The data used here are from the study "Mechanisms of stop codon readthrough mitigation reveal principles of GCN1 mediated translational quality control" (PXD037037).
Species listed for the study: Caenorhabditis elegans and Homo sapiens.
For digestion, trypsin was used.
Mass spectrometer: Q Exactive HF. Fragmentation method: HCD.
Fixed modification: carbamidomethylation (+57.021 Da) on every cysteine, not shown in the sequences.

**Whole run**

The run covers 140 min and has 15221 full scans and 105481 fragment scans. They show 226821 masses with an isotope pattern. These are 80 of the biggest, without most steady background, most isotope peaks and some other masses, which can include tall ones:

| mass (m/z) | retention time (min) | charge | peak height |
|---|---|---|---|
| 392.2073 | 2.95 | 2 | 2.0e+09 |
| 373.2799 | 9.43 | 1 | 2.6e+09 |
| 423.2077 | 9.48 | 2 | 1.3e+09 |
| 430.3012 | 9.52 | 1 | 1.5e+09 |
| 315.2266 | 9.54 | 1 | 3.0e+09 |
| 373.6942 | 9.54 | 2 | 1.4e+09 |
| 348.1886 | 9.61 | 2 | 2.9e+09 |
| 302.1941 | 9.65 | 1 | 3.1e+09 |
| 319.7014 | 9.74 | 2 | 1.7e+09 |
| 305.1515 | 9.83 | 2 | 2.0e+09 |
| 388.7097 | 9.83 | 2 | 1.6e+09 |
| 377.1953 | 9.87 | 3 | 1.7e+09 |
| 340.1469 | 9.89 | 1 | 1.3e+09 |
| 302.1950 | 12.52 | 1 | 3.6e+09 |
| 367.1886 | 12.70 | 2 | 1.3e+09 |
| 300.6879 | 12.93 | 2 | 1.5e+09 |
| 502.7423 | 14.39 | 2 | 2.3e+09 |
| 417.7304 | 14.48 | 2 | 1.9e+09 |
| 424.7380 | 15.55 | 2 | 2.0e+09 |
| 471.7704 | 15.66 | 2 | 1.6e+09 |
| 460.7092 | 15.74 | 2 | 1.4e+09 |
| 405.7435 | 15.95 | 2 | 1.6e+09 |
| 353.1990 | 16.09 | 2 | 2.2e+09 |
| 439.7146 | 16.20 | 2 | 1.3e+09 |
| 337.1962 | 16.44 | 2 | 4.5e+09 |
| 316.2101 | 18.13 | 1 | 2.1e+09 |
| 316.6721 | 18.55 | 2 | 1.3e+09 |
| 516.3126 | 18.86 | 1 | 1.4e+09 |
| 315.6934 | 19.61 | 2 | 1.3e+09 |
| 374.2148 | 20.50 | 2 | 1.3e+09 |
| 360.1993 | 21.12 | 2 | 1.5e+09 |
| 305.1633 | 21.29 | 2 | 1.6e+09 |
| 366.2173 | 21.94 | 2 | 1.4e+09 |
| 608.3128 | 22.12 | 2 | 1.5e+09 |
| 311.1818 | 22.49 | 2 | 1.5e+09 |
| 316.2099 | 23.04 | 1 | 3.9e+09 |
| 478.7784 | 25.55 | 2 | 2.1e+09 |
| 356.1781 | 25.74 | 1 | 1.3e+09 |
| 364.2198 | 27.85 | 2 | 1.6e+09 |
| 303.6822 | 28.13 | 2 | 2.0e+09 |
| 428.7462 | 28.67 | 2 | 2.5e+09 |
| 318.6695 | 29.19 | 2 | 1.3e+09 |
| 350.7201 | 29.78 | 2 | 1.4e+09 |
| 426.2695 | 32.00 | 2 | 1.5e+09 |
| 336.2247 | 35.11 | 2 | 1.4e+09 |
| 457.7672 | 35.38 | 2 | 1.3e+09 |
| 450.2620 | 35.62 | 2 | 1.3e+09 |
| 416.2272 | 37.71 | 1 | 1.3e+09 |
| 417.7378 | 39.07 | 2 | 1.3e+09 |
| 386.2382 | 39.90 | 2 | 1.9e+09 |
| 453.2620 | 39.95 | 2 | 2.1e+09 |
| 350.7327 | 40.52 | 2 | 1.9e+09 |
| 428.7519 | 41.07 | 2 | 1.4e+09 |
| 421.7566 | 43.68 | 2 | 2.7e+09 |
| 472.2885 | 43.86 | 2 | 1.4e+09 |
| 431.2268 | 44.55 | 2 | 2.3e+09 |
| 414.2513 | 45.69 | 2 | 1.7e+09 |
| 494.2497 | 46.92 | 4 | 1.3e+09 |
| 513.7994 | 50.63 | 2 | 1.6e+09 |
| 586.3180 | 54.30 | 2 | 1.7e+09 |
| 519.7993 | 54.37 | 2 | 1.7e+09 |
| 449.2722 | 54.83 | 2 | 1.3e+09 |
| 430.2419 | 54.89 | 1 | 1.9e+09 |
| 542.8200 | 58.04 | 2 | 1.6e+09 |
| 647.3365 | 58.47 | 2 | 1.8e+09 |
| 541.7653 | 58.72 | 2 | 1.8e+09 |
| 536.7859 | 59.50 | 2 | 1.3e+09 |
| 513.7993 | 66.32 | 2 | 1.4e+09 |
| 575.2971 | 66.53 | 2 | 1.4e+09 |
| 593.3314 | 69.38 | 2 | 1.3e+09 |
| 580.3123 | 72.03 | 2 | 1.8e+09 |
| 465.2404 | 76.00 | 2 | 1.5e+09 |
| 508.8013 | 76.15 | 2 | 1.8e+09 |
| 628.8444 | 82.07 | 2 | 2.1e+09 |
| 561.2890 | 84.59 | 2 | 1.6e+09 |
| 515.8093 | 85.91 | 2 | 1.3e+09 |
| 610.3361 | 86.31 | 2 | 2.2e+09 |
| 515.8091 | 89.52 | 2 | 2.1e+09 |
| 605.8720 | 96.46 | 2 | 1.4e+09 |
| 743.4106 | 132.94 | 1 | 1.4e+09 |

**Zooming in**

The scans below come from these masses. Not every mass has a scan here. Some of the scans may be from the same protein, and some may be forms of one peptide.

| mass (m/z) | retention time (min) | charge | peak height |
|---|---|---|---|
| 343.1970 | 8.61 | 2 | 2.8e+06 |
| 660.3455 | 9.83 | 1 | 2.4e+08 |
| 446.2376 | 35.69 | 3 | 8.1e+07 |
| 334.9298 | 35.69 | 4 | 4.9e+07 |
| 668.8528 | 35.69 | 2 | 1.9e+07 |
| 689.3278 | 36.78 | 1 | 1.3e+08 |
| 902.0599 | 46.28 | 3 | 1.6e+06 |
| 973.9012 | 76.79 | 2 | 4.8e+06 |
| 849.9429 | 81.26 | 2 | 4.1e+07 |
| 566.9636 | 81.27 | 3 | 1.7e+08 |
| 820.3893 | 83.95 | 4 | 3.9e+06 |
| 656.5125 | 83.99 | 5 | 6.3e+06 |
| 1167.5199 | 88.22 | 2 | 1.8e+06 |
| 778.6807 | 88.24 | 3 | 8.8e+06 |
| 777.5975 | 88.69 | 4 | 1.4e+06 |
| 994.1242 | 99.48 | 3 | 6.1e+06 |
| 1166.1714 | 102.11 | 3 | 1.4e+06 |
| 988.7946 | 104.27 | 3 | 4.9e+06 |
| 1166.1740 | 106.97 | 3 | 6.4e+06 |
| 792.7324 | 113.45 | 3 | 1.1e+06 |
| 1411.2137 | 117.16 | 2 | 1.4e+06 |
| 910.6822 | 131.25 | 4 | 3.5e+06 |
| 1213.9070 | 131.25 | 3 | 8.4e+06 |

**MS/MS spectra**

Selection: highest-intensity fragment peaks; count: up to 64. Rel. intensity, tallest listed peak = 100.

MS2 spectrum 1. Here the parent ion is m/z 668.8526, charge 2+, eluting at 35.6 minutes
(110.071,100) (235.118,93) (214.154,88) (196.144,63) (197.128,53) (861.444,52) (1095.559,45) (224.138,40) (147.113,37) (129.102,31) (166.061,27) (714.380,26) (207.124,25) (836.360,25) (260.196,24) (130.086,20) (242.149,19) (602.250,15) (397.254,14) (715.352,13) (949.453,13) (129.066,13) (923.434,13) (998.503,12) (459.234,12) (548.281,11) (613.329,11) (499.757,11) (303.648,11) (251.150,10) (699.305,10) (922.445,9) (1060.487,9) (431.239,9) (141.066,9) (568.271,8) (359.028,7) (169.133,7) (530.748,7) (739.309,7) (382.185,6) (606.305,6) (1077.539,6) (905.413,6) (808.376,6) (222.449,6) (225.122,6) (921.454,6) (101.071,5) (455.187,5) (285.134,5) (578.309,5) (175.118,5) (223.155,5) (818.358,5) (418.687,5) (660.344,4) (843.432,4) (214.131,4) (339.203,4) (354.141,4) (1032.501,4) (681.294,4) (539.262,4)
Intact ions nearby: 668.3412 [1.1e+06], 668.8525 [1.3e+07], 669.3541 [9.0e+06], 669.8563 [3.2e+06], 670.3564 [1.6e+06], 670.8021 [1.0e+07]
Matched peaks: 101.071 -> a1; 110.071 -> Imm-H; 129.102 -> y1-H2O; 130.086 -> y1-NH3; 147.113 -> y1; 207.124 -> internal-PH-CO; 214.154 -> a2; 223.155 -> internal-HI-CO; 224.138 -> b2-H2O; 225.122 -> b2-NH3; 235.118 -> internal-PH; 242.149 -> b2; 251.150 -> internal-HI; 260.196 -> y2; 285.134 -> internal-HF; 339.203 -> b3; 354.141 -> internal-SEH; 382.185 -> internal-PHF; 397.254 -> y3; 455.187 -> internal-TSEH; 459.234 -> b4-NH3; 499.757 -> y8++; 530.748 -> b9-NH3++; 539.262 -> b9++; 548.281 -> y9++; 606.305 -> b5-NH3; 613.329 -> y5; 660.344 -> prec-NH3++; 699.305 -> internal-PHFTSE; 714.380 -> y6; 843.432 -> y7-H2O; 861.444 -> y7; 922.445 -> b8-H2O; 923.434 -> b8-NH3; 998.503 -> y8; 1060.487 -> b9-NH3; 1077.539 -> y9-H2O; 1095.559 -> y9
Plausible peptides:
1. QLPHFTSEHIK (near certain)
Source protein: U5 small nuclear ribonucleoprotein 200 kDa helicase (SNRNP200, O75643, Homo sapiens)

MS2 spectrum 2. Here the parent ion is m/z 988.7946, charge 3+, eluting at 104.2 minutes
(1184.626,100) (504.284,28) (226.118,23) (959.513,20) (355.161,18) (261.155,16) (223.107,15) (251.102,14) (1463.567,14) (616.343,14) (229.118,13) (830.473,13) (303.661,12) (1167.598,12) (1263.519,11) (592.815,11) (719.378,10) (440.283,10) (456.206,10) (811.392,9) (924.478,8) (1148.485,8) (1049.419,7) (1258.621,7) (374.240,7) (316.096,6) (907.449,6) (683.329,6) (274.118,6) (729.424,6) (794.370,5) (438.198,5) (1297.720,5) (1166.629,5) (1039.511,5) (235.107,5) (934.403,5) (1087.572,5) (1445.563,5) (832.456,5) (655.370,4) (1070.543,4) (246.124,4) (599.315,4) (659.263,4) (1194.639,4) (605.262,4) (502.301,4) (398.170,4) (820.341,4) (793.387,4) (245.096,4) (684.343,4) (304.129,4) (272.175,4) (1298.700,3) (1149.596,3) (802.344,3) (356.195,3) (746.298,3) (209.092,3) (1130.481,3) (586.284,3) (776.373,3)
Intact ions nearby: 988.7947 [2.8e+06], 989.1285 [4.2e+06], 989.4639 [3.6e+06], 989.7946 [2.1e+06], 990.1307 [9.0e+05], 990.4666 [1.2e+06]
Matched peaks: 226.118 -> internal-PQ; 229.118 -> b2; 246.124 -> internal-SW-CO; 261.155 -> y2; 274.118 -> internal-SW; 355.161 -> internal-PQE; 356.195 -> internal-LNQ; 374.240 -> y3; 456.206 -> internal-PQET; 502.301 -> y4; 592.815 -> y10++; 599.315 -> y5-NH3; 605.262 -> b6; 616.343 -> y5; 729.424 -> y6; 802.344 -> b8-H2O; 820.341 -> b8; 830.473 -> y7; 934.403 -> b9; 959.513 -> y8; 1049.419 -> b10; 1070.543 -> y9-NH3; 1087.572 -> y9; 1130.481 -> b11-H2O; 1148.485 -> b11; 1166.629 -> y10-H2O; 1167.598 -> y10-NH3; 1184.626 -> y10; 1263.519 -> b12; 1297.720 -> y11; 1463.567 -> b14-H2O
Plausible peptides:
1. VEMGTSSQNDVDMSWIPQETLNQINK (near certain)
Source protein: Translocon-associated protein subunit alpha (SSR1, P43307, Homo sapiens)

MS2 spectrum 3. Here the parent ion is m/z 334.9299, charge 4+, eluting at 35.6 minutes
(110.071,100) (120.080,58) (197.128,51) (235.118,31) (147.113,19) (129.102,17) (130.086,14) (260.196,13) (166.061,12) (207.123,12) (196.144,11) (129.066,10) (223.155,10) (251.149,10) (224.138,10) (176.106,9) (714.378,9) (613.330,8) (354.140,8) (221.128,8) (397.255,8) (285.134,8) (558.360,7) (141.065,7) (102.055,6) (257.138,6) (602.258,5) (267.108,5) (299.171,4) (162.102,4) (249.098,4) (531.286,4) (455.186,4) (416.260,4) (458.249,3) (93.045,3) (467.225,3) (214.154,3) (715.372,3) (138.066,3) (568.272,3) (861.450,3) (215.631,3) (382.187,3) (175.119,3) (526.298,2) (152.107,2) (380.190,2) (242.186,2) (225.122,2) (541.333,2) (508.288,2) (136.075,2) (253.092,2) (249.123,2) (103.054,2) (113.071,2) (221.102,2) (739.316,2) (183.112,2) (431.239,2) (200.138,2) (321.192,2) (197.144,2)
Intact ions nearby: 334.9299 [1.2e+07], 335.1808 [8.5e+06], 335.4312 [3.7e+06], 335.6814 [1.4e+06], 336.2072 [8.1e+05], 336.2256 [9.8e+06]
Same neutral mass as scan 1, in a different charge state and at about the same time. Shared peaks include scan 1's y1, y2, y3, y5, y6 and y7.
Matched peaks: 102.055 -> Imm-E; 110.071 -> Imm-H; 120.080 -> Imm-F; 129.102 -> y1-H2O; 130.086 -> y1-NH3; 147.113 -> y1; 176.106 -> y4+++; 207.123 -> internal-PH-CO; 214.154 -> a2; 221.128 -> internal-FT-CO; 223.155 -> internal-HI-CO; 224.138 -> b2-H2O; 225.122 -> b2-NH3; 235.118 -> internal-PH; 242.186 -> y2-H2O; 249.098 -> internal-EH-H2O; 249.123 -> internal-FT; 251.149 -> internal-HI; 257.138 -> internal-HF-CO; 260.196 -> y2; 267.108 -> internal-EH; 285.134 -> internal-HF; 321.192 -> b3-H2O; 354.140 -> internal-SEH; 380.190 -> internal-EHI; 382.187 -> internal-PHF; 397.255 -> y3; 455.186 -> internal-TSEH; 458.249 -> b4-H2O; 467.225 -> internal-SEHI; 508.288 -> y4-H2O; 526.298 -> y4; 613.330 -> y5; 714.378 -> y6; 861.450 -> y7
Plausible peptides:
1. QLPHFTSEHIK (near certain)
Source protein: U5 small nuclear ribonucleoprotein 200 kDa helicase (SNRNP200, O75643, Homo sapiens)

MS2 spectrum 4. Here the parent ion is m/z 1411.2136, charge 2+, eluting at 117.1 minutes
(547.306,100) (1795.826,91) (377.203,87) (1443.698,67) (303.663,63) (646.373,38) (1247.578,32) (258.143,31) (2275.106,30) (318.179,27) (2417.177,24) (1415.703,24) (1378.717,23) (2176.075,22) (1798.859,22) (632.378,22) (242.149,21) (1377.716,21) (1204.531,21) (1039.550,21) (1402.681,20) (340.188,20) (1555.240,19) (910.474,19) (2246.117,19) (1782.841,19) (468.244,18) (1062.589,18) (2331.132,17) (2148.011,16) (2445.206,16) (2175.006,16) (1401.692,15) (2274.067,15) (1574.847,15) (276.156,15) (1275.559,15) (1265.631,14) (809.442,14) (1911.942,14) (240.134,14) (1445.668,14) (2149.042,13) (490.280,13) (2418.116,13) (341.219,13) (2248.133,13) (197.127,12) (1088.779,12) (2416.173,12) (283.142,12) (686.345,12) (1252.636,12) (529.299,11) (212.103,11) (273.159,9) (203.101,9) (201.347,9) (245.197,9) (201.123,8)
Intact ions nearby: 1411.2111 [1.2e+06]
Matched peaks: 197.127 -> internal-PV; 258.143 -> y2-H2O; 276.156 -> y2; 318.179 -> b3; 340.188 -> internal-PLE; 377.203 -> y3; 490.280 -> y4; 529.299 -> y5-H2O; 547.306 -> y5; 646.373 -> y6; 809.442 -> y7; 910.474 -> y8; 1039.550 -> y9; 1247.578 -> b10; 1252.636 -> y21++; 1378.717 -> y12; 1402.681 -> prec-NH3++; 1415.703 -> a12; 1443.698 -> b12; 1574.847 -> y14; 1911.942 -> b16; 2176.075 -> b18; 2275.106 -> b19; 2445.206 -> b21
Plausible peptides:
1. GLFYFDNSFRPVPLEQ[Deamidated]TYVGITEK (likely)
2. GLFYFDNSFRPVPLEQTYVGITEK isolated at M+1 (long shot)
The 1 Da shift has two readings: isotope or deamidation.
Source protein: U5 small nuclear ribonucleoprotein 200 kDa helicase (SNRNP200, O75643, Homo sapiens)

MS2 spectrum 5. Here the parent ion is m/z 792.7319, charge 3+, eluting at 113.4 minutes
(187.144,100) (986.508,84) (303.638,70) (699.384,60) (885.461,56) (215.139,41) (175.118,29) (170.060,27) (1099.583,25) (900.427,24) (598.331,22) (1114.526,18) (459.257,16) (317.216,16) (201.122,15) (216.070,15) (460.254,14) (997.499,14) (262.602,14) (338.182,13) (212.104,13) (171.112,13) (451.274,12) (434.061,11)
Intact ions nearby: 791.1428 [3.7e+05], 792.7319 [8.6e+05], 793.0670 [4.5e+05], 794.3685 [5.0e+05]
Matched peaks: 171.112 -> internal-AV; 175.118 -> y1; 187.144 -> a2; 215.139 -> b2; 338.182 -> y2; 451.274 -> y3; 598.331 -> y4; 699.384 -> y5; 885.461 -> y6; 900.427 -> b8; 986.508 -> y7; 1099.583 -> y8; 1114.526 -> b10
Plausible peptides:
1. TIENKQDAVDYLTWTFLYR (near certain)
Source protein: U5 small nuclear ribonucleoprotein 200 kDa helicase (SNRNP200, O75643, Homo sapiens)

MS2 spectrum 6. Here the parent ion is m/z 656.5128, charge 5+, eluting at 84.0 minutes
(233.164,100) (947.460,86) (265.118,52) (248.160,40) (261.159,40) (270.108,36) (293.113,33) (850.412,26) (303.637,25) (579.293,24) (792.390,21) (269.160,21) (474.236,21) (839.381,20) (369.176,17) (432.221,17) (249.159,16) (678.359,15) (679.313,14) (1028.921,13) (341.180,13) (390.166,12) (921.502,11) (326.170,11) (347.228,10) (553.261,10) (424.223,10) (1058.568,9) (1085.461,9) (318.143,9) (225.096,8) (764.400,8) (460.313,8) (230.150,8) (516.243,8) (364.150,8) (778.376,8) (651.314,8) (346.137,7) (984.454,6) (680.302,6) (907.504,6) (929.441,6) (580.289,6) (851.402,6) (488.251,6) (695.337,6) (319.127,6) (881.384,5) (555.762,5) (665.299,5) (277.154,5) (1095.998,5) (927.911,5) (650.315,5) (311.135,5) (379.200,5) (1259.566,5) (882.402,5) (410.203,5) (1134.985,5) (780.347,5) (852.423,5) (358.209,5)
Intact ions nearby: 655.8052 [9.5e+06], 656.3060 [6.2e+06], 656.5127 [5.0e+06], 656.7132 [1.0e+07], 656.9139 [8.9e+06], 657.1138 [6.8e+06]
Matched peaks: 230.150 -> y2-H2O; 233.164 -> a2; 248.160 -> y2; 261.159 -> b2; 326.170 -> internal-PVE; 347.228 -> y3; 390.166 -> internal-YEP; 424.223 -> b3; 460.313 -> y4; 553.261 -> b4; 650.315 -> b5; 839.381 -> y21+++; 921.502 -> y8; 1058.568 -> y9; 1095.998 -> y18++
Plausible peptides:
1. FLYEPLPVESHLDHCMHDHFNAEIVTK (very likely)
Source protein: U5 small nuclear ribonucleoprotein 200 kDa helicase (SNRNP200, O75643, Homo sapiens)

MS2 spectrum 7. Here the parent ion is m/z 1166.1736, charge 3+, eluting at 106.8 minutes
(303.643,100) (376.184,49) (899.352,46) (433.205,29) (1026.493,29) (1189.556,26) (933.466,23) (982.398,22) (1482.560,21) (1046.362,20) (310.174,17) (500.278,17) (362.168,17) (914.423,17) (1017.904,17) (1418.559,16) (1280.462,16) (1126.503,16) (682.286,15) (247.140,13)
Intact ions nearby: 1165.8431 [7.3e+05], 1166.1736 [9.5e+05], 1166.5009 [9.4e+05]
Matched peaks: 310.174 -> y2; 362.168 -> internal-DFV; 376.184 -> b3; 433.205 -> internal-DFVA; 899.352 -> y7; 982.398 -> y8-CH4SO; 1418.559 -> y12-CH4SO; 1482.560 -> y12
Plausible peptides:
1. LDFVAPATGAHNYTLYFMSDAYM[Oxidation]GCDQEYK isolated at M+2 (toss-up)
2. LDFVAPATGAHNYTLYFM[Oxidation]SDAYMGCDQEYK isolated at M+2 (long shot)
The fragments leave the site open.
Source protein: U5 small nuclear ribonucleoprotein 200 kDa helicase (SNRNP200, O75643, Homo sapiens), if the peptide is right

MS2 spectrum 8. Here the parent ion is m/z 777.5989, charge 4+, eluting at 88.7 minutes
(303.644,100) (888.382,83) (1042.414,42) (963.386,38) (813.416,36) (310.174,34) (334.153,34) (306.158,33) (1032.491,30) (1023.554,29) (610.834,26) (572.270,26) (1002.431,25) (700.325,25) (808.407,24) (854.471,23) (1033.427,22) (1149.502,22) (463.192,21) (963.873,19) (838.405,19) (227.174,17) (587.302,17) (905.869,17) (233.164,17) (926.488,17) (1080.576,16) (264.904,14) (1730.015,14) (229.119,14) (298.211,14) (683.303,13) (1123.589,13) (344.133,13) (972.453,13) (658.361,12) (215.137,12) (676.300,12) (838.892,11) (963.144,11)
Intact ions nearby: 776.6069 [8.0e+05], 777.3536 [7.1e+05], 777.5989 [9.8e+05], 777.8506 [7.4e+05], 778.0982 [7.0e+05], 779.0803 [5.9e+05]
Matched peaks: 310.174 -> y2; 572.270 -> y4; 683.303 -> y5-NH3; 700.325 -> y5; 813.416 -> y6; 905.869 -> b16++; 926.488 -> y7; 963.386 -> b17++; 1023.554 -> y8; 1033.427 -> b19-H2O++; 1042.414 -> b19++; 1080.576 -> y9
Plausible peptides:
1. DGLSDERGRDDCGTFEDTGPLLQFDYK isolated at M+1 (very likely)
Source protein: Ribosomal RNA processing protein 1 homolog B (RRP1B, Q14684, Homo sapiens)

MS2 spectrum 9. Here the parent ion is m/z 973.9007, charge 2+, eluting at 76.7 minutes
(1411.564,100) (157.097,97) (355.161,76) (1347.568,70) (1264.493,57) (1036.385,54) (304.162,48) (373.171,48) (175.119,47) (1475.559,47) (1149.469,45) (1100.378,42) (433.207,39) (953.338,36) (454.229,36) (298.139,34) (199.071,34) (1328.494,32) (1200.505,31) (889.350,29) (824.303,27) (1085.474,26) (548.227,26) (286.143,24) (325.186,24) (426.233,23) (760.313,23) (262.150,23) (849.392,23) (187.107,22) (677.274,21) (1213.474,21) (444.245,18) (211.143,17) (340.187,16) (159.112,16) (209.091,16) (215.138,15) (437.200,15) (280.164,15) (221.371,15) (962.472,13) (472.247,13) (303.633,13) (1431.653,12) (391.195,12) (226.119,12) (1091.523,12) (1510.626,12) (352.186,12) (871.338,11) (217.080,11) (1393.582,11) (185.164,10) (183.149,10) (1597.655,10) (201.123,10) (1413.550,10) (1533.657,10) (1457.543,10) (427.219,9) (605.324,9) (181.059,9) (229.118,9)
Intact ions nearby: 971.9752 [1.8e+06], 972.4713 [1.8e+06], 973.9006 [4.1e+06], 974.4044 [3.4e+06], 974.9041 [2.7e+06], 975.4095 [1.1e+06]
Matched peaks: 157.097 -> b2; 159.112 -> internal-SV-CO; 175.119 -> y1; 187.107 -> internal-SV; 199.071 -> internal-ES-H2O; 201.123 -> internal-VE-CO; 217.080 -> internal-ES; 229.118 -> internal-VE; 286.143 -> b3; 304.162 -> y2; 355.161 -> b4-H2O; 373.171 -> b4; 433.207 -> y3; 444.245 -> a5; 454.229 -> b5-H2O; 472.247 -> b5; 548.227 -> y4; 677.274 -> y5; 760.313 -> y6-CH4SO; 824.303 -> y6; 889.350 -> y7-CH4SO; 953.338 -> y7; 1036.385 -> y8-CH4SO; 1100.378 -> y8; 1149.469 -> y9-CH4SO; 1213.474 -> y9; 1264.493 -> y10-CH4SO; 1328.494 -> y10; 1411.564 -> y11-CH4SO; 1457.543 -> y11-H2O; 1475.559 -> y11; 1510.626 -> y12-CH4SO
Plausible peptides:
1. GVESVFDIM[Oxidation]EM[Oxidation]EDEER (near certain)
Source protein: U5 small nuclear ribonucleoprotein 200 kDa helicase (SNRNP200, O75643, Homo sapiens)

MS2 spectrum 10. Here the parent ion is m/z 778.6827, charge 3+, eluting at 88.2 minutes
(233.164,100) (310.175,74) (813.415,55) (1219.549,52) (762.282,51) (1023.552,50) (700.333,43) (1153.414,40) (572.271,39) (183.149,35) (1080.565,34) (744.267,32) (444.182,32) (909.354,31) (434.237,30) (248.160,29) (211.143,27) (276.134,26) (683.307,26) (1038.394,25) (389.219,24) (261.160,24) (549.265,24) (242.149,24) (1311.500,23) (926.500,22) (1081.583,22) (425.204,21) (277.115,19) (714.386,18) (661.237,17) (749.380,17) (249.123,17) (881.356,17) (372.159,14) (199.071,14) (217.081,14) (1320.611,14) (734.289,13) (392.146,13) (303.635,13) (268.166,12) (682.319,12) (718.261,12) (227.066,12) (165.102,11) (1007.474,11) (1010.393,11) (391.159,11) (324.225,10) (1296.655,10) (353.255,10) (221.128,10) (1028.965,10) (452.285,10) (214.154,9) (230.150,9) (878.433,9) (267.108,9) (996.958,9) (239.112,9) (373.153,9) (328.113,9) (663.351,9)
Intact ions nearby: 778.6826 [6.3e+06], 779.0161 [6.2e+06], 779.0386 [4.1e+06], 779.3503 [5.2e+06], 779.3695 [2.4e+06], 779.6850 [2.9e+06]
Matched peaks: 183.149 -> internal-PL-CO; 199.071 -> internal-DT-H2O; 211.143 -> internal-PL; 214.154 -> internal-LQ-CO; 217.081 -> internal-DT; 221.128 -> internal-TF-CO; 242.149 -> internal-LQ; 249.123 -> internal-TF; 268.166 -> internal-GPL; 276.134 -> internal-QF; 310.175 -> y2; 389.219 -> internal-LQF; 391.159 -> internal-QFD; 392.146 -> internal-FED; 425.204 -> y3; 444.182 -> b4; 452.285 -> internal-PLLQ; 572.271 -> y4; 661.237 -> b6; 682.319 -> y5-H2O; 683.307 -> y5-NH3; 700.333 -> y5; 714.386 -> internal-PLLQFD; 734.289 -> a7; 744.267 -> b7-H2O; 762.282 -> b7; 813.415 -> y6; 881.356 -> a8; 909.354 -> b8; 926.500 -> y7; 1023.552 -> y8; 1038.394 -> b9; 1080.565 -> y9; 1153.414 -> b10; 1296.655 -> y11; 1311.500 -> b12
Plausible peptides:
1. GRDDCGTFEDTGPLLQFDYK (near certain)
Source protein: Ribosomal RNA processing protein 1 homolog B (RRP1B, Q14684, Homo sapiens)

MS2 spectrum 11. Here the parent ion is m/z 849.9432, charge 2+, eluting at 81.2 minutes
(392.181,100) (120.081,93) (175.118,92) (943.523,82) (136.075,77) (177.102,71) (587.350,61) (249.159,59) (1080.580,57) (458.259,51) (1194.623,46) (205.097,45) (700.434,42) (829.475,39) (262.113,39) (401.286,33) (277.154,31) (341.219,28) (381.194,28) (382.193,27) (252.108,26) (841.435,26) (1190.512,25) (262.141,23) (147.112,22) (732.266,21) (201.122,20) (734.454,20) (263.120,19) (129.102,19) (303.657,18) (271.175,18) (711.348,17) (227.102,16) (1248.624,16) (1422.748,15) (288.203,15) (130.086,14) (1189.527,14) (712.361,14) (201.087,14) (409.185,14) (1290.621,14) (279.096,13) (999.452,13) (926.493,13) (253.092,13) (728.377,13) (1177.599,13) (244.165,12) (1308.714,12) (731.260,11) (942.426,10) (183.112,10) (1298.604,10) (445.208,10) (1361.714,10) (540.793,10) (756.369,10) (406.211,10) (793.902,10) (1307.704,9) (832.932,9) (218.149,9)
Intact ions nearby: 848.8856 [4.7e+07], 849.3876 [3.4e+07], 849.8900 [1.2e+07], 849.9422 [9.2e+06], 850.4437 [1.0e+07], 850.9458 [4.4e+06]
Matched peaks: 136.075 -> Imm-Y; 175.118 -> y1; 249.159 -> a2; 252.108 -> internal-NH; 271.175 -> y2-NH3; 277.154 -> b2; 279.096 -> internal-YD; 288.203 -> y2; 392.181 -> b3; 401.286 -> y3; 540.793 -> y9++; 587.350 -> y5; 700.434 -> y6; 728.377 -> a6; 756.369 -> b6; 829.475 -> y7; 841.435 -> prec-NH3++; 926.493 -> y8-NH3; 943.523 -> y8; 999.452 -> b8; 1080.580 -> y9; 1177.599 -> y10-NH3; 1194.623 -> y10; 1298.604 -> b11; 1307.704 -> y11; 1308.714 -> y11 M+1
Plausible peptides:
1. LYDLNHNEIGELIR (near certain)
Source protein: U5 small nuclear ribonucleoprotein 200 kDa helicase (SNRNP200, O75643, Homo sapiens)

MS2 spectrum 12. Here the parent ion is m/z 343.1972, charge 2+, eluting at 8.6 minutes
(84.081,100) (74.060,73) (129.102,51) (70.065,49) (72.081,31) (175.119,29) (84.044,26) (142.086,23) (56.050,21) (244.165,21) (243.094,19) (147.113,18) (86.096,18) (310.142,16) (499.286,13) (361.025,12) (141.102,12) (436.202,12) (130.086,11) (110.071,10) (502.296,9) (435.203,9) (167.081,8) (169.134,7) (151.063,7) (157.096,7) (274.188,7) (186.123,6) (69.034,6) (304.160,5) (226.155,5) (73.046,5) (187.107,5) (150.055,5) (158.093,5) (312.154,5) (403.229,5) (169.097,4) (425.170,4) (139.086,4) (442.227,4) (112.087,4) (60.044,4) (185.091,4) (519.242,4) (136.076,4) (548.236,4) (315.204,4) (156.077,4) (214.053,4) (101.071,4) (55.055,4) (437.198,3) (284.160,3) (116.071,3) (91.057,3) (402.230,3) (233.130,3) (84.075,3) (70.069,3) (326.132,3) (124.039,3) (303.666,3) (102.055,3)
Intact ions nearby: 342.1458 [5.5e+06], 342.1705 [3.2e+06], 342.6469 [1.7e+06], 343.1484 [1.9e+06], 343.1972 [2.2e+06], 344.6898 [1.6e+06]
Matched peaks: 60.044 -> a1; 70.065 -> Imm-P; 72.081 -> Imm-V; 84.081 -> Imm-K-NH3; 129.102 -> y1-H2O; 130.086 -> y1-NH3; 147.113 -> y1; 157.096 -> a2; 167.081 -> b2-H2O; 185.091 -> b2; 226.155 -> y2-H2O; 244.165 -> y2; 284.160 -> b3; 315.204 -> y3; 402.230 -> y4; 442.227 -> b5
Plausible peptides:
1. SPVSAPK (near certain)
Source protein: Krueppel-like factor 10 (KLF10, Q13118, Homo sapiens)

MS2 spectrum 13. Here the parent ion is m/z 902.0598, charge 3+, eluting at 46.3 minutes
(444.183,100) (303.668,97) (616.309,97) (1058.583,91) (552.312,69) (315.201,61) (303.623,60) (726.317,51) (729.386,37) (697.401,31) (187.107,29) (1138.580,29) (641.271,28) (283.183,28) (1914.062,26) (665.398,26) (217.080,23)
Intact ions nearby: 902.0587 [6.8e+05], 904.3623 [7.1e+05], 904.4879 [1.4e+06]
Matched peaks: 315.201 -> y3; 444.183 -> b4; 552.312 -> y6-CH4SO; 616.309 -> y6; 665.398 -> y7-CH4SO; 726.317 -> b7; 729.386 -> y7
Plausible peptides:
1. GRDDPGQQETDSSEDEDIIGPM[Oxidation]PAK isolated at M+1 (toss-up)
Source protein: GPALPP motifs-containing protein 1 (GPALPP1, Q8IXQ4, Homo sapiens), if the peptide is right

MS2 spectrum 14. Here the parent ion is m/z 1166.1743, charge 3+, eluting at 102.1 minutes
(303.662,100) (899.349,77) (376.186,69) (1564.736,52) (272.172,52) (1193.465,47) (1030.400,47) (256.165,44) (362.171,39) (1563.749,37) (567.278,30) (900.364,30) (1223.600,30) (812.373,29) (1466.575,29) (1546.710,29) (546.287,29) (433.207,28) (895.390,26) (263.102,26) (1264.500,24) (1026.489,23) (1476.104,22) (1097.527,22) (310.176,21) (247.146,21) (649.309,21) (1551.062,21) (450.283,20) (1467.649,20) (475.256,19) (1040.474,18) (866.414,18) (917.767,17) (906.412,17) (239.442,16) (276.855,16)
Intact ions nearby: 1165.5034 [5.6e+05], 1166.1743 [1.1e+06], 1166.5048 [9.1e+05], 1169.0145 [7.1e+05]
Matched peaks: 310.176 -> y2; 362.171 -> internal-DFV; 376.186 -> b3; 433.207 -> internal-DFVA; 475.256 -> b4; 546.287 -> b5; 567.278 -> y4; 899.349 -> y7; 1030.400 -> y8; 1193.465 -> y9; 1264.500 -> y10; 1466.575 -> y12
Plausible peptides:
1. LDFVAPATGAHNYTLYFM[Oxidation]SDAYMGCDQEYK isolated at M+2 (very likely)
Source protein: U5 small nuclear ribonucleoprotein 200 kDa helicase (SNRNP200, O75643, Homo sapiens)

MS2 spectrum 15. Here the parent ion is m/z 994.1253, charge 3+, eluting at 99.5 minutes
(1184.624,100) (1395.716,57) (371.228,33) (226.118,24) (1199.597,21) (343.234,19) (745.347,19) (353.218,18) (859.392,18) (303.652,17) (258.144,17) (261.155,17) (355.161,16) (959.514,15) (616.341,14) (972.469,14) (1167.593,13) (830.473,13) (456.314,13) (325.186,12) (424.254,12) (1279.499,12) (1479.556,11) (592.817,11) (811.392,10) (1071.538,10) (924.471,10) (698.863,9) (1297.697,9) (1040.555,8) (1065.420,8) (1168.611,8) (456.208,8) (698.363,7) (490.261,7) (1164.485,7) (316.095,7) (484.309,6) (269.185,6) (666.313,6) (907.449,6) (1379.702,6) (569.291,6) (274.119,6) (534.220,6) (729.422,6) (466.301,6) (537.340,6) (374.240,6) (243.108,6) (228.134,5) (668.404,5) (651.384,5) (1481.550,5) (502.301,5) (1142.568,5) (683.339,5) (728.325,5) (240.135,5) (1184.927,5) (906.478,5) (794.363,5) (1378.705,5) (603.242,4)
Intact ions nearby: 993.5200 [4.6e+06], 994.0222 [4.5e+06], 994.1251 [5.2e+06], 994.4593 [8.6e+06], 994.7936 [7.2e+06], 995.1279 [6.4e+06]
Relative to scan 2, the neutral mass is about 15.99 Da heavier. Shared peaks include scan 2's y4, y5, y6, y7, y8, y10, y10++ and y11. Shifted by that mass: scan 2's b10 to 1065.420, b11 to 1164.485, b12 to 1279.499.
Matched peaks: 261.155 -> y2; 355.161 -> internal-PQE; 374.240 -> y3; 456.208 -> internal-PQET; 502.301 -> y4; 534.220 -> b5; 569.291 -> internal-PQETL; 592.817 -> y10++; 603.242 -> b6-H2O; 616.341 -> y5; 683.339 -> internal-PQETLN; 729.422 -> y6; 830.473 -> y7; 959.514 -> y8; 1065.420 -> b10; 1164.485 -> b11; 1167.593 -> y10-NH3; 1184.624 -> y10; 1279.499 -> b12; 1297.697 -> y11; 1479.556 -> b14-H2O
Plausible peptides:
1. VEM[Oxidation]GTSSQNDVDMSWIPQETLNQINK (near certain)
Source protein: Translocon-associated protein subunit alpha (SSR1, P43307, Homo sapiens)

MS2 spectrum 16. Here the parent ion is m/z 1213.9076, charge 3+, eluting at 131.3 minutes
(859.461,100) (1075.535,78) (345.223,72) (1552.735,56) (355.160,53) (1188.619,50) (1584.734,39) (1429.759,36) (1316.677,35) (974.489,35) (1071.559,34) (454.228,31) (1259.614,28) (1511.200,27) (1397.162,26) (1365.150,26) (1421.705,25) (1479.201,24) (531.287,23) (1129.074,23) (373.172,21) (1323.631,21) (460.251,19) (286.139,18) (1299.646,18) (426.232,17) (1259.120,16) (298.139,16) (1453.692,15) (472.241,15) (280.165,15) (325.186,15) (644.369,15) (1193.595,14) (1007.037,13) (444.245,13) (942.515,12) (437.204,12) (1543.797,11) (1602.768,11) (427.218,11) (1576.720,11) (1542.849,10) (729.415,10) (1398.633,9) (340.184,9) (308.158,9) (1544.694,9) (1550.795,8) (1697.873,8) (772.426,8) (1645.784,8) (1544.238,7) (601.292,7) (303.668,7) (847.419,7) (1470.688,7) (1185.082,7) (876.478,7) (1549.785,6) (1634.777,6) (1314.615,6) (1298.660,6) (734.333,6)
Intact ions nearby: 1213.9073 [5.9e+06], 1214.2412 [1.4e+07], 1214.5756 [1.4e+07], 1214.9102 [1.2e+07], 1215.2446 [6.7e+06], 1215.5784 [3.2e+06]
Compared with scan 9, this peptide measures about 1692.91 Da heavier. The peaks in common include that scan's b3, b4 and b5.
Matched peaks: 286.139 -> b3; 345.223 -> y3; 355.160 -> b4-H2O; 373.172 -> b4; 444.245 -> a5; 454.228 -> b5-H2O; 460.251 -> y4; 472.241 -> b5; 531.287 -> y5; 601.292 -> b6-H2O; 644.369 -> y6; 734.333 -> b7; 772.426 -> y7; 847.419 -> b8; 859.461 -> y8; 942.515 -> y17++; 974.489 -> y9; 1007.037 -> y18++; 1071.559 -> y19++; 1075.535 -> y10; 1129.074 -> y20++; 1185.082 -> y21-NH3++; 1188.619 -> y11; 1193.595 -> y21++; 1259.120 -> y22++; 1259.614 -> y22++ M+1; 1298.660 -> y12-H2O; 1299.646 -> y12-NH3; 1316.677 -> y12; 1323.631 -> y23++; 1365.150 -> y24-CH4SO++; 1397.162 -> y24++; 1429.759 -> y13; 1453.692 -> y25++; 1479.201 -> y26-CH4SO++; 1511.200 -> y26++; 1542.849 -> y14; 1552.735 -> y27-CH4SO++; 1584.734 -> y27++
Plausible peptides:
1. GVESVFDIM[Oxidation]EMEDEERNALLQLTDSQIADVAR (near certain)
Source protein: U5 small nuclear ribonucleoprotein 200 kDa helicase (SNRNP200, O75643, Homo sapiens)

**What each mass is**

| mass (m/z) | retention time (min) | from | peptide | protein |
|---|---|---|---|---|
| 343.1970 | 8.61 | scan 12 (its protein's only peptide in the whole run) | SPVSAPK | KLF10 (rests on one peptide) |
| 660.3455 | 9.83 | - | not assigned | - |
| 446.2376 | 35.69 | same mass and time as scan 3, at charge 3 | QLPHFTSEHIK | SNRNP200 |
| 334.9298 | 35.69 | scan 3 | QLPHFTSEHIK | SNRNP200 |
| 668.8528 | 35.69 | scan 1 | QLPHFTSEHIK | SNRNP200 |
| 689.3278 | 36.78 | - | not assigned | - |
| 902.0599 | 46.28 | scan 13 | GRDDPGQQETDSSEDEDIIGPM[Oxidation]PAK isolated at M+1 (uncertain) | GPALPP1, if the peptide is right |
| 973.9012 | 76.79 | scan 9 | GVESVFDIM[Oxidation]EM[Oxidation]EDEER | SNRNP200 |
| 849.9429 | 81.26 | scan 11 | LYDLNHNEIGELIR | SNRNP200 |
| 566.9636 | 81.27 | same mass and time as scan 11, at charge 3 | LYDLNHNEIGELIR | SNRNP200 |
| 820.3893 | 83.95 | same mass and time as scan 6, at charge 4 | FLYEPLPVESHLDHCMHDHFNAEIVTK | SNRNP200 |
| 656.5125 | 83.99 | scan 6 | FLYEPLPVESHLDHCMHDHFNAEIVTK | SNRNP200 |
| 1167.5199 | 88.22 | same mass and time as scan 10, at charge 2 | GRDDCGTFEDTGPLLQFDYK | RRP1B |
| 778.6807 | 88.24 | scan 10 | GRDDCGTFEDTGPLLQFDYK | RRP1B |
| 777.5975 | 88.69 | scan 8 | DGLSDERGRDDCGTFEDTGPLLQFDYK isolated at M+1 | RRP1B |
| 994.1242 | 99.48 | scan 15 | VEM[Oxidation]GTSSQNDVDMSWIPQETLNQINK | SSR1 |
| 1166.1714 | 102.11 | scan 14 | LDFVAPATGAHNYTLYFM[Oxidation]SDAYMGCDQEYK isolated at M+2 | SNRNP200 |
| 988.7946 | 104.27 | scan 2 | VEMGTSSQNDVDMSWIPQETLNQINK | SSR1 |
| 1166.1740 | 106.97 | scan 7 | LDFVAPATGAHNYTLYFMSDAYM[Oxidation]GCDQEYK isolated at M+2 (only a guess) | SNRNP200, if the peptide is right |
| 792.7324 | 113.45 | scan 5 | TIENKQDAVDYLTWTFLYR | SNRNP200 |
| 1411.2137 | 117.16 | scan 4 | GLFYFDNSFRPVPLEQ[Deamidated]TYVGITEK (uncertain) | SNRNP200 |
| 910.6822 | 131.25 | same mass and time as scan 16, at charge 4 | GVESVFDIM[Oxidation]EMEDEERNALLQLTDSQIADVAR | SNRNP200 |
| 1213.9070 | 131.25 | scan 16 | GVESVFDIM[Oxidation]EMEDEERNALLQLTDSQIADVAR | SNRNP200 |

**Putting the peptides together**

- Scans 1, 3, 4, 5, 6, 9, 11, 14 and 16: 8 peptides of U5 small nuclear ribonucleoprotein 200 kDa helicase (SNRNP200, O75643, Homo sapiens). These scans cover residues 672-695, 1153-1166, 1717-1762, 1962-1972, 1978-2009 and 2092-2121 of its 2136 residues. Scan 7 may belong here too.
- Scans 8 and 10: 2 peptides of Ribosomal RNA processing protein 1 homolog B (RRP1B, Q14684, Homo sapiens). These scans cover residues 275-301 of its 758 residues.